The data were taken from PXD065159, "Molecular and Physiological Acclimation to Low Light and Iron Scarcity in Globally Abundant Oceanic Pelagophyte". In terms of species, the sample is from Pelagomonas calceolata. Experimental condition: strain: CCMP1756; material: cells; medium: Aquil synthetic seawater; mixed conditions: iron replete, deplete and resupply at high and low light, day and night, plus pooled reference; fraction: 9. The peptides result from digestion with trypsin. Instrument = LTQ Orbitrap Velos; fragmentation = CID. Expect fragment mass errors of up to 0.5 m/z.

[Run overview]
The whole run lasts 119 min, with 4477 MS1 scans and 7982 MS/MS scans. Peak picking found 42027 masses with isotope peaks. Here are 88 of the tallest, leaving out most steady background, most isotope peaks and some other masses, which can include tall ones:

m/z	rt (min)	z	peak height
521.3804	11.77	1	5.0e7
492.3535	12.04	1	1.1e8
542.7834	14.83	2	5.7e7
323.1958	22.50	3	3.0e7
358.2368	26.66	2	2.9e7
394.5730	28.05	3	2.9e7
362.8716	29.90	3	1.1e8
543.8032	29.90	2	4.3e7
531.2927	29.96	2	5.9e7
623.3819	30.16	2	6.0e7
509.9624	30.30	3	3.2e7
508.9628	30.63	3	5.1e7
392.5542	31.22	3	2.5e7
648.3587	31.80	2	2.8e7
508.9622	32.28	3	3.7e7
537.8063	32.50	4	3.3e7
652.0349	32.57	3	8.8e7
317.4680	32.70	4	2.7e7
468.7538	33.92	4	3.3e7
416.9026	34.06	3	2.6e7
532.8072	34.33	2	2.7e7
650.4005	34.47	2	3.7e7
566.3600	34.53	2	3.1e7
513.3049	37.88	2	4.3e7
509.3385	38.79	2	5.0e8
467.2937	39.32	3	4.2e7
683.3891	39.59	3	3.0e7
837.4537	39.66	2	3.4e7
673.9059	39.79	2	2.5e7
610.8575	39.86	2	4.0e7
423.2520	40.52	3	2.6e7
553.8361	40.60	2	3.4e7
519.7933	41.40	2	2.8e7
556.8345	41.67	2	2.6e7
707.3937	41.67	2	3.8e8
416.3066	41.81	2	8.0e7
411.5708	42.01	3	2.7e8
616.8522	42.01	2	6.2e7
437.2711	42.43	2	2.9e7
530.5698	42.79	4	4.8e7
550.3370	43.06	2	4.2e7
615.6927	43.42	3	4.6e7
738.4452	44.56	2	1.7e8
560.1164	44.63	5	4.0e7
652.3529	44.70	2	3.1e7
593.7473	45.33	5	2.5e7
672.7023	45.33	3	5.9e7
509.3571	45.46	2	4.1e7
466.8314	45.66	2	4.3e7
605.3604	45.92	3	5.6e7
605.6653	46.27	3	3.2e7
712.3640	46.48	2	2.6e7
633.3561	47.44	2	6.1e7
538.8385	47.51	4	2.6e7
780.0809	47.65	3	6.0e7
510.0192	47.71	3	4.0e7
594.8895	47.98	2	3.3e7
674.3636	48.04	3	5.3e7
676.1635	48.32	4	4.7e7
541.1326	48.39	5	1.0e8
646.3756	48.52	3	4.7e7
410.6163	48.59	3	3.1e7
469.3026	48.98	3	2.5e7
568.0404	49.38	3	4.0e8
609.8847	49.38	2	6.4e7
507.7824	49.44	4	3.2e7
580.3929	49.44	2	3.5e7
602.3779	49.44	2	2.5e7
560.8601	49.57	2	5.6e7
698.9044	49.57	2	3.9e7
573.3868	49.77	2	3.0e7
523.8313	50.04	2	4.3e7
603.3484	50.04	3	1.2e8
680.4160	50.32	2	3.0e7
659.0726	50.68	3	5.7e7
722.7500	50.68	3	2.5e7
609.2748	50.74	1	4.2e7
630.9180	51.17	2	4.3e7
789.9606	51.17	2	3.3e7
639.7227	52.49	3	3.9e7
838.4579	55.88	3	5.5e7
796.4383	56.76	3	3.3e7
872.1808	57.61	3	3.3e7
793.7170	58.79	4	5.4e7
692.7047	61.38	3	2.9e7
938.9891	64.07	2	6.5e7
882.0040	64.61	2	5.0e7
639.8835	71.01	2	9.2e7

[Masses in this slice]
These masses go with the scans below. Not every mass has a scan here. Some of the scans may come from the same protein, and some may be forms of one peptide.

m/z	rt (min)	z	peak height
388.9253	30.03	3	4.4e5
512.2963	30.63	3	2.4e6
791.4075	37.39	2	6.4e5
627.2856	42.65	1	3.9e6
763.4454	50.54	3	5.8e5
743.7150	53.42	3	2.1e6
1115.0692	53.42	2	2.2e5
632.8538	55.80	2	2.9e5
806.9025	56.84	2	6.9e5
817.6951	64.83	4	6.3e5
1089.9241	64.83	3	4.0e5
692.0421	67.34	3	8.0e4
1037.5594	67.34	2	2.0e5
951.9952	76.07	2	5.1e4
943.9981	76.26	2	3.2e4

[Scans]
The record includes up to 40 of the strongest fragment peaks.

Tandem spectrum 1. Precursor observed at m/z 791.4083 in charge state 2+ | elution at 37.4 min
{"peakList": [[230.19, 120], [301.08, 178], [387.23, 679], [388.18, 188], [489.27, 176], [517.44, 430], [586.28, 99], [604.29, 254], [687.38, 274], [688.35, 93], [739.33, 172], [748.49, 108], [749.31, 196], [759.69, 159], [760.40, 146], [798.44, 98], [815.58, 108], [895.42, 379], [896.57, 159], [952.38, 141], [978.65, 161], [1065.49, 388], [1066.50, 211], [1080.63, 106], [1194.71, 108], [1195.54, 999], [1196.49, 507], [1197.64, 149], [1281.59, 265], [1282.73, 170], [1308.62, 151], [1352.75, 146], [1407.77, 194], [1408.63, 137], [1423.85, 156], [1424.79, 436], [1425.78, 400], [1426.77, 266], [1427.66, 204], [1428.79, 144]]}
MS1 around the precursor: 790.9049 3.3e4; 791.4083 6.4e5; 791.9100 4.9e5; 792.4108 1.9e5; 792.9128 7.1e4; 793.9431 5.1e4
Match: [TMT6plex]-ASESYQGGADIVR
Estimated probability: 99%
Protein: Peptidase M16C associated domain-containing protein (PCAL00307_LOCUS1734, A0A7S3ZKN1)
Annotated peaks: 301.08 b1, 387.23 y3, 388.18 b2, 489.27 a3, 517.44 b3, 586.28 b4-H2O, 604.29 b4, 687.38 y7, 688.35 y7 isotope, 739.33 a5, 749.31 b5-H2O, 798.44 y8-NH3, 815.58 y8, 895.42 b6, 896.57 b6 isotope, 952.38 b7, 978.65 y9, 1065.49 y10, 1066.50 y10 isotope, 1080.63 b9, 1194.71 y11, 1195.54 b10, 1196.49 b10 isotope, 1281.59 y12, 1282.73 y12 isotope, 1308.62 b11, 1407.77 b12, 1408.63 b12 isotope

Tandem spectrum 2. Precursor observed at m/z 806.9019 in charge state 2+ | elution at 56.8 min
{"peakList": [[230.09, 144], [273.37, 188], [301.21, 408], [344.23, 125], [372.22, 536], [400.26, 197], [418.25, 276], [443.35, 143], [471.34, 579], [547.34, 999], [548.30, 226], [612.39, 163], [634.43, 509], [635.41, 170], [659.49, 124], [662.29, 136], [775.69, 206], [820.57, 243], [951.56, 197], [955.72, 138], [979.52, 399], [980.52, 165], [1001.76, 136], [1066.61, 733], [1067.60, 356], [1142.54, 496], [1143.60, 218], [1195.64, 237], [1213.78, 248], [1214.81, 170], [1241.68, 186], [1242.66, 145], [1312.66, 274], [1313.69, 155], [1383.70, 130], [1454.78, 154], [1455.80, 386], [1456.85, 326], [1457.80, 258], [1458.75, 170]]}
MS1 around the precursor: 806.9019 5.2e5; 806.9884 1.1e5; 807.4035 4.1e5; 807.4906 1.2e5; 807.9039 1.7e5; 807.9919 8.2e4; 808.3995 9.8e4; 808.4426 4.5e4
Match: [TMT6plex]-AAVYWMDEATAR
Estimated probability: 99%
Protein: CRAL-TRIO domain-containing protein (PECAL_1P23740, A0A8J2SE89)
Annotated peaks: 273.37 a1, 301.21 b1, 344.23 a2, 372.22 b2, 400.26 y4-H2O, 418.25 y4, 443.35 a3, 471.34 b3, 547.34 y5, 548.30 y5 isotope, 612.39 y10-H2O++, 634.43 b4, 635.41 b4 isotope, 662.29 y6, 820.57 b5, 951.56 b6, 979.52 y8, 980.52 y8 isotope, 1066.61 b7, 1067.60 b7 isotope, 1142.54 y9, 1143.60 y9 isotope, 1195.64 b8, 1241.68 y10, 1242.66 y10 isotope, 1312.66 y11, 1313.69 y11 isotope

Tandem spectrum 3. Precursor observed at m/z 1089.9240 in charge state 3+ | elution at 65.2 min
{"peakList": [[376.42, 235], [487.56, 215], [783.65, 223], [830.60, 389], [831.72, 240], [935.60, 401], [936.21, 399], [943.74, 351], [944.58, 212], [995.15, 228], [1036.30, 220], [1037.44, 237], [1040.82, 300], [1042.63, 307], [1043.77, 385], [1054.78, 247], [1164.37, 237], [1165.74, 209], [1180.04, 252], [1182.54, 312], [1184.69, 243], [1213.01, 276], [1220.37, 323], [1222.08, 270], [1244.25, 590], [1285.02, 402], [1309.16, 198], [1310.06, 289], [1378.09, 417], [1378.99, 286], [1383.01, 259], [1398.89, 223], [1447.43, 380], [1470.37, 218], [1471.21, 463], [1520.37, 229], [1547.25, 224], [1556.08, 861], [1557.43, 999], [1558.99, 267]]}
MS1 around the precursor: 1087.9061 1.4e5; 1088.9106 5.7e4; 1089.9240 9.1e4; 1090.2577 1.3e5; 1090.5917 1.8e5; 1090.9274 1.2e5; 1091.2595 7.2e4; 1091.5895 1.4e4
Match: [TMT6plex]-VGESVEIVGLGETRETTVTGIEMFQK[TMT6plex]
Estimated probability: 90%
Protein: Elongation factor Tu, chloroplastic (PCAL00307_LOCUS3160, A0A7S3ZMN2)
Annotated peaks: 376.42 y1, 487.56 a3 or y2-NH3, 830.60 b6, 831.72 b6 isotope, 935.60 y14++, 943.74 b7 or b16++, 1042.63 b8, 1043.77 b18++, 1165.74 y8-NH3, 1182.54 y8, 1213.01 b10, 1309.16 b23++, 1383.01 y10 or b24++, 1398.89 b12, 1470.37 y25++

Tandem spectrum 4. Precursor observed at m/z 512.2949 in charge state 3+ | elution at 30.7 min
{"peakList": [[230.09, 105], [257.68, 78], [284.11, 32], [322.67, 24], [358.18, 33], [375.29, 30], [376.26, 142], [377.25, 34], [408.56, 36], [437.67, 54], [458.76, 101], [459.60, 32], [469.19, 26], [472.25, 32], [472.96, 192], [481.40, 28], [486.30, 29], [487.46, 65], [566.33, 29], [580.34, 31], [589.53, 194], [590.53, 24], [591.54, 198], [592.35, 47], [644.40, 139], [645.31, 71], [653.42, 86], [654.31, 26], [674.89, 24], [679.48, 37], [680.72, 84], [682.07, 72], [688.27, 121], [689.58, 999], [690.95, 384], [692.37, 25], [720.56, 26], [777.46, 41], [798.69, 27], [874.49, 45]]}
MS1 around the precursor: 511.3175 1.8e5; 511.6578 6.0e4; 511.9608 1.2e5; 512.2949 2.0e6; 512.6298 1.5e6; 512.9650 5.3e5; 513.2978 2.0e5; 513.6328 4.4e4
Match: [TMT6plex]-QRFPGESQK[TMT6plex]
Estimated probability: 99%
Protein: CRAL-TRIO domain-containing protein (PECAL_1P23740, A0A8J2SE89)
Annotated peaks: 257.68 b2++, 376.26 y1, 377.25 y1 isotope, 437.67 y6++, 472.96 b6++, 589.53 y8++, 591.54 y3, 592.35 y3 isotope, 644.40 b3-NH3, 645.31 b3-NH3 isotope, 720.56 y4, 777.46 y5, 874.49 y6

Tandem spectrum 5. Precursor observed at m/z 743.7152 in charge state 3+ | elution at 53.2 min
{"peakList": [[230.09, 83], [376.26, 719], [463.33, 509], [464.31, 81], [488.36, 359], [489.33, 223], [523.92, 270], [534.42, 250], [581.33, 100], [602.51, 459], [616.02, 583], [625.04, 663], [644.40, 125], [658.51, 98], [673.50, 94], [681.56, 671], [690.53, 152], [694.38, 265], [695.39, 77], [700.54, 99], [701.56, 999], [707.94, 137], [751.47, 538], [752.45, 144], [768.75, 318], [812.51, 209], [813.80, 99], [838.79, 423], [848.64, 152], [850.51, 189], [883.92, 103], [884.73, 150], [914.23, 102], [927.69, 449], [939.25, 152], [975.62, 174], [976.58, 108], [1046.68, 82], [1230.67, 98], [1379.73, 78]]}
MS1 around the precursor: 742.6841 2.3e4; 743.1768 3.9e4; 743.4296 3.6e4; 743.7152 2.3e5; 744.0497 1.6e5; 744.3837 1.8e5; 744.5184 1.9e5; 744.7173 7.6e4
Match: [TMT6plex]-LVSDPAYADSMVGC[Carbamidomethyl]ASK[TMT6plex]
Estimated probability: 99%
Protein: Mitochondrial phosphate carrier protein (PCAL00307_LOCUS611, A0A7S4E2F7)
Annotated peaks: 376.26 y1, 463.33 y2, 464.31 y2 isotope, 488.36 b7++, 523.92 b8++, 534.42 y3, 581.33 b9++, 616.02 b10-H2O++, 625.04 b10++, 644.40 b4, 681.56 b11-H2O++, 690.53 b11++, 694.38 y4, 695.39 y4 isotope, 700.54 y11-H2O++, 751.47 y5, 752.45 y5 isotope, 768.75 b13++, 812.51 b6, 848.64 b14++, 850.51 y6, 883.92 b15++, 927.69 b16++, 975.62 b7, 976.58 b7 isotope, 1046.68 b8, 1230.67 b10-H2O, 1379.73 b11

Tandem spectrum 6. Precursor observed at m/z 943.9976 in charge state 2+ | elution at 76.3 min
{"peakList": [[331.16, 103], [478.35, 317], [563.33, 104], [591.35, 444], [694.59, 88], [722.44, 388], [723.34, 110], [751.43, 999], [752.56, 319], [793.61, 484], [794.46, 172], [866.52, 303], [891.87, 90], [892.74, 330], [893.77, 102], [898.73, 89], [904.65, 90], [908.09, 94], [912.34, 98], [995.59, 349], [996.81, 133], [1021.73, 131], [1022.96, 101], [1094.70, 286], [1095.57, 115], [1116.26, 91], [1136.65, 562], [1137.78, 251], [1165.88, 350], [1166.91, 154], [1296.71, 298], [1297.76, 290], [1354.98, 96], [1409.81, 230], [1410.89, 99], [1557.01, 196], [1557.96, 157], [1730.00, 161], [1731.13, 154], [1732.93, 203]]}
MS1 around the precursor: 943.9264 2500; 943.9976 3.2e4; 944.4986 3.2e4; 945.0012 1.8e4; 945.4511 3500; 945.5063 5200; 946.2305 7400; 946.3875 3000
Match: [TMT6plex]-TFLMAVEDAFSITGR
Estimated probability: 99%
Protein: Elongation factor Tu, chloroplastic (PCAL00307_LOCUS3160, A0A7S3ZMN2)
Annotated peaks: 331.16 b1, 478.35 b2, 563.33 a3, 591.35 b3, 694.59 a4, 722.44 b4, 723.34 b4 isotope, 751.43 y7, 752.56 y7 isotope, 793.61 b5, 794.46 b5 isotope, 866.52 y8, 892.74 b6, 893.77 b6 isotope, 995.59 y9, 1021.73 b7, 1094.70 y10, 1095.57 y10 isotope, 1136.65 b8, 1137.78 b8 isotope, 1165.88 y11, 1166.91 y11 isotope, 1296.71 y12, 1297.76 y12 isotope, 1354.98 b10, 1409.81 y13, 1410.89 y13 isotope, 1557.01 y14, 1557.96 y14 isotope

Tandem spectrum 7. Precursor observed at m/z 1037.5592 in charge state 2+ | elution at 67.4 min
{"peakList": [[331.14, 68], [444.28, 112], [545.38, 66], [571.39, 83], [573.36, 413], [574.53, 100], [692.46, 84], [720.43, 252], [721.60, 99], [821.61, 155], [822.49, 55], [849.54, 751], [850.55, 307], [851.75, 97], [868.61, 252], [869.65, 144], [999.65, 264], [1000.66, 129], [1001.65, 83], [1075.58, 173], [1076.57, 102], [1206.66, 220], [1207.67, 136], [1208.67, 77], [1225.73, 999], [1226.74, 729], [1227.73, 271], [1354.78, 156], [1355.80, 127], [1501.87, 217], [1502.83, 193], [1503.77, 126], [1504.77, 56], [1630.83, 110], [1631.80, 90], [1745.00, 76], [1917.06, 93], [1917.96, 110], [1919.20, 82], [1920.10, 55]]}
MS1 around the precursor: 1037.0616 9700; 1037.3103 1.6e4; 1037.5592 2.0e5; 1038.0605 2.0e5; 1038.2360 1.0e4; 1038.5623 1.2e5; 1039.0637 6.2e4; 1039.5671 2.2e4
Match: [TMT6plex]-TLEFEPEMPLSPVLSR
Estimated probability: 99%
Protein: Peptidase M16C associated domain-containing protein (PCAL00307_LOCUS1734, A0A7S3ZKN1)
Annotated peaks: 331.14 b1, 444.28 b2, 545.38 a3, 571.39 y5, 573.36 b3, 574.53 b3 isotope, 692.46 a4, 720.43 b4, 721.60 b4 isotope, 821.61 a5, 849.54 b5, 850.55 b5 isotope, 868.61 y8, 869.65 y8 isotope, 999.65 y9, 1000.66 y9 isotope, 1075.58 b7, 1076.57 b7 isotope, 1206.66 b8, 1225.73 y11, 1226.74 y11 isotope, 1354.78 y12, 1355.80 y12 isotope, 1501.87 y13, 1502.83 y13 isotope, 1630.83 y14, 1631.80 y14 isotope

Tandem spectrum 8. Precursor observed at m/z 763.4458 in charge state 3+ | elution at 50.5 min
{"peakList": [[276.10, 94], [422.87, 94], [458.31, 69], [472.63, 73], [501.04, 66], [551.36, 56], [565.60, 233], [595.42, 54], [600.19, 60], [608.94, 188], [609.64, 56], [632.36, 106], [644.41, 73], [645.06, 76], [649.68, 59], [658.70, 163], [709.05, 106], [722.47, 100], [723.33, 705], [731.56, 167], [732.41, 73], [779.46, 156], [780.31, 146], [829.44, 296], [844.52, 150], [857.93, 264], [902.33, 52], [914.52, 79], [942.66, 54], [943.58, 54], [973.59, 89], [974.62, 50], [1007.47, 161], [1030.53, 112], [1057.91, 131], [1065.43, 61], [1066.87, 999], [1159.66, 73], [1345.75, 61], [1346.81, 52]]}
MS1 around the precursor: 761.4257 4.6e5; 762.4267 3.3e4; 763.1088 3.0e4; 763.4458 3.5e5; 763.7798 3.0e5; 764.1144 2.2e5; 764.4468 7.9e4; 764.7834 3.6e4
Match: [TMT6plex]-GTVK[TMT6plex]VGESVEIVGLGETR
Estimated probability: 99%
Protein: Elongation factor Tu, chloroplastic (PCAL00307_LOCUS3160, A0A7S3ZMN2)
Annotated peaks: 276.10 y2, 422.87 b4++ or y8++, 472.63 b5++, 501.04 b6++, 565.60 b7++, 608.94 b8++, 632.36 y6, 645.06 y12++, 658.70 b9++, 723.33 y14++ or b10++, 731.56 y7, 732.41 y7 isotope, 779.46 b11++, 829.44 b12++, 844.52 y8, 857.93 b13++, 973.59 y9, 974.62 y9 isotope, 1007.47 b16++, 1057.91 b17++, 1159.66 y11, 1345.75 y13, 1346.81 y13 isotope

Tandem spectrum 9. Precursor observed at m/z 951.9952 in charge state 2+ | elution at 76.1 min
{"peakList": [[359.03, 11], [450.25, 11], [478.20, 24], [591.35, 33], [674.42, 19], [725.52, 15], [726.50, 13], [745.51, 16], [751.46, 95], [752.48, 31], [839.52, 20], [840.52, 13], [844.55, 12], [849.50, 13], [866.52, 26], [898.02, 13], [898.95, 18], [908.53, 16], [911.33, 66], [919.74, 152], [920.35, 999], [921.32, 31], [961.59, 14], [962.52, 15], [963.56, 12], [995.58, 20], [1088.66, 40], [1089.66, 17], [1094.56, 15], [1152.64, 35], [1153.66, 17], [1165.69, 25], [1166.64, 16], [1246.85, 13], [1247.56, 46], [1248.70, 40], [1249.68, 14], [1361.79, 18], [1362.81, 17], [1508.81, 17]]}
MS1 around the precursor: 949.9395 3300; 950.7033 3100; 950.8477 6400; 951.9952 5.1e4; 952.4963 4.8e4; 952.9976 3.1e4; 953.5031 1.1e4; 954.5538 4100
Relative to scan 6, this peptide measures about 16.00 Da heavier. Recurring here: that scan's b2, b3, y7, y8 and y11. Shifted by that mass: scan 6's b8 to 1152.64.
Match: [TMT6plex]-TFLM[Oxidation]AVEDAFSITGR
Estimated probability: 90%
Protein: Elongation factor Tu, chloroplastic (PCAL00307_LOCUS3160, A0A7S3ZMN2)
Annotated peaks: 478.20 b2, 591.35 b3, 751.46 y7, 752.48 y7 isotope, 866.52 y8, 1152.64 b8, 1153.66 b8 isotope, 1165.69 y11, 1166.64 y11 isotope

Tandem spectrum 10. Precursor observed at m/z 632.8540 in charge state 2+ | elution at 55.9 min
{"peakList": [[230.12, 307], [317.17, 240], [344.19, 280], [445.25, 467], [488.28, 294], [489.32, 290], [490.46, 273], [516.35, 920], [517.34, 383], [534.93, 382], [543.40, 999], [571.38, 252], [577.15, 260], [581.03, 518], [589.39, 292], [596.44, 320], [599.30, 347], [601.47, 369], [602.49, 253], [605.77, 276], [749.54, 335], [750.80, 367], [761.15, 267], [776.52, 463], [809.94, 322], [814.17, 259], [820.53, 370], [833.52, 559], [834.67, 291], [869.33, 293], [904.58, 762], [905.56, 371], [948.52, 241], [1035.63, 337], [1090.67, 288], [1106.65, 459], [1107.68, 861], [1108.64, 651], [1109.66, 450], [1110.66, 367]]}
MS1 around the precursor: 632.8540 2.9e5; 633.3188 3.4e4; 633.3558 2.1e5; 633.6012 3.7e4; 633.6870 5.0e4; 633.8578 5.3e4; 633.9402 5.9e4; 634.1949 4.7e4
Match: [TMT6plex]-SQALFGAWR
Estimated probability: 98%
Protein: Peptidase M16C associated domain-containing protein (PCAL00307_LOCUS1734, A0A7S3ZKN1)
Annotated peaks: 317.17 b1, 344.19 y2-NH3, 445.25 b2, 488.28 a3, 489.32 y4, 516.35 b3, 517.34 b3 isotope, 749.54 y6, 776.52 b5, 820.53 y7, 833.52 b6, 834.67 b6 isotope, 904.58 b7, 905.56 b7 isotope, 948.52 y8, 1090.67 b8

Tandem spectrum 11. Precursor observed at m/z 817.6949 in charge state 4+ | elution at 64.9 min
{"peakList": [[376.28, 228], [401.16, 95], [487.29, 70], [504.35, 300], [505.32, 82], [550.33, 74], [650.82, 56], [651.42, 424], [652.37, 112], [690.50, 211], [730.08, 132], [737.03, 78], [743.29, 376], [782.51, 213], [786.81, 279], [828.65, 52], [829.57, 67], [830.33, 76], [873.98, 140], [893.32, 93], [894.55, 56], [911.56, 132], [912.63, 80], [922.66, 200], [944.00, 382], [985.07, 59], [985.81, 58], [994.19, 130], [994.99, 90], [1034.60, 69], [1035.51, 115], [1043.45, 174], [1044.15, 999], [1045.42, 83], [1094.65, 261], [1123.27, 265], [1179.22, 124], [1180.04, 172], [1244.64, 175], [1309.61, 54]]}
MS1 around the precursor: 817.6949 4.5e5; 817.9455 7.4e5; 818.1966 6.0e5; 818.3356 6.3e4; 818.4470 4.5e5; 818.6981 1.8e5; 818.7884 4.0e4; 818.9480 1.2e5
Match: [TMT6plex]-VGESVEIVGLGETRETTVTGIEMFQK[TMT6plex]
Estimated probability: 90%
Protein: Elongation factor Tu, chloroplastic (PCAL00307_LOCUS3160, A0A7S3ZMN2)
Annotated peaks: 376.28 y1, 504.35 y2, 505.32 y2 isotope, 550.33 b9++, 651.42 y3, 652.37 y3 isotope, 782.51 y4, 828.65 b14++, 893.32 b15++, 911.56 y5, 912.63 y5 isotope, 944.00 b16++, 985.07 b17-H2O++, 994.19 b17++, 1034.60 b18-H2O++, 1043.45 b18++, 1179.22 b21++

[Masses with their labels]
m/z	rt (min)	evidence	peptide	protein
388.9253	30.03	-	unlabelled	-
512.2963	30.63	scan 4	[TMT6plex]-QRFPGESQK[TMT6plex]	CRAL-TRIO domain-containing protein (A0A8J2SE89)
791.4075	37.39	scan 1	[TMT6plex]-ASESYQGGADIVR	Peptidase M16C associated domain-containing protein (A0A7S3ZKN1)
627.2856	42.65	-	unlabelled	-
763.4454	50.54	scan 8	[TMT6plex]-GTVK[TMT6plex]VGESVEIVGLGETR	Elongation factor Tu, chloroplastic (A0A7S3ZMN2)
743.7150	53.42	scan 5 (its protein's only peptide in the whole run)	[TMT6plex]-LVSDPAYADSMVGC[Carbamidomethyl]ASK[TMT6plex]	Mitochondrial phosphate carrier protein (A0A7S4E2F7) (rests on one peptide)
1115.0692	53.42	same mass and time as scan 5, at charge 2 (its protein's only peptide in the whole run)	[TMT6plex]-LVSDPAYADSMVGC[Carbamidomethyl]ASK[TMT6plex]	Mitochondrial phosphate carrier protein (A0A7S4E2F7) (rests on one peptide)
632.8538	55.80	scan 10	[TMT6plex]-SQALFGAWR	Peptidase M16C associated domain-containing protein (A0A7S3ZKN1)
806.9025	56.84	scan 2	[TMT6plex]-AAVYWMDEATAR	CRAL-TRIO domain-containing protein (A0A8J2SE89)
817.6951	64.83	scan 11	[TMT6plex]-VGESVEIVGLGETRETTVTGIEMFQK[TMT6plex]	Elongation factor Tu, chloroplastic (A0A7S3ZMN2)
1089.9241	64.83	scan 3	[TMT6plex]-VGESVEIVGLGETRETTVTGIEMFQK[TMT6plex]	Elongation factor Tu, chloroplastic (A0A7S3ZMN2)
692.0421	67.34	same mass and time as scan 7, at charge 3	[TMT6plex]-TLEFEPEMPLSPVLSR	Peptidase M16C associated domain-containing protein (A0A7S3ZKN1)
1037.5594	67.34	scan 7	[TMT6plex]-TLEFEPEMPLSPVLSR	Peptidase M16C associated domain-containing protein (A0A7S3ZKN1)
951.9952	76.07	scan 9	[TMT6plex]-TFLM[Oxidation]AVEDAFSITGR	Elongation factor Tu, chloroplastic (A0A7S3ZMN2)
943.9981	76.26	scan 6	[TMT6plex]-TFLMAVEDAFSITGR	Elongation factor Tu, chloroplastic (A0A7S3ZMN2)

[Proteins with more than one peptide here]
- Scans 1, 7 and 10: 3 peptides of Peptidase M16C associated domain-containing protein (PCAL00307_LOCUS1734, A0A7S3ZKN1). These scans cover residues 58-73, 761-773 and 1063-1071 of its 1185 residues.
- Scans 2 and 4: 2 peptides of CRAL-TRIO domain-containing protein (PECAL_1P23740, A0A8J2SE89). These scans cover residues 119-127 and 210-221 of its 486 residues.
- Scans 3, 6, 8, 9 and 11: 3 peptides of Elongation factor Tu, chloroplastic (PCAL00307_LOCUS3160, A0A7S3ZMN2). These scans cover residues 162-176 and 187-216 of its 301 residues.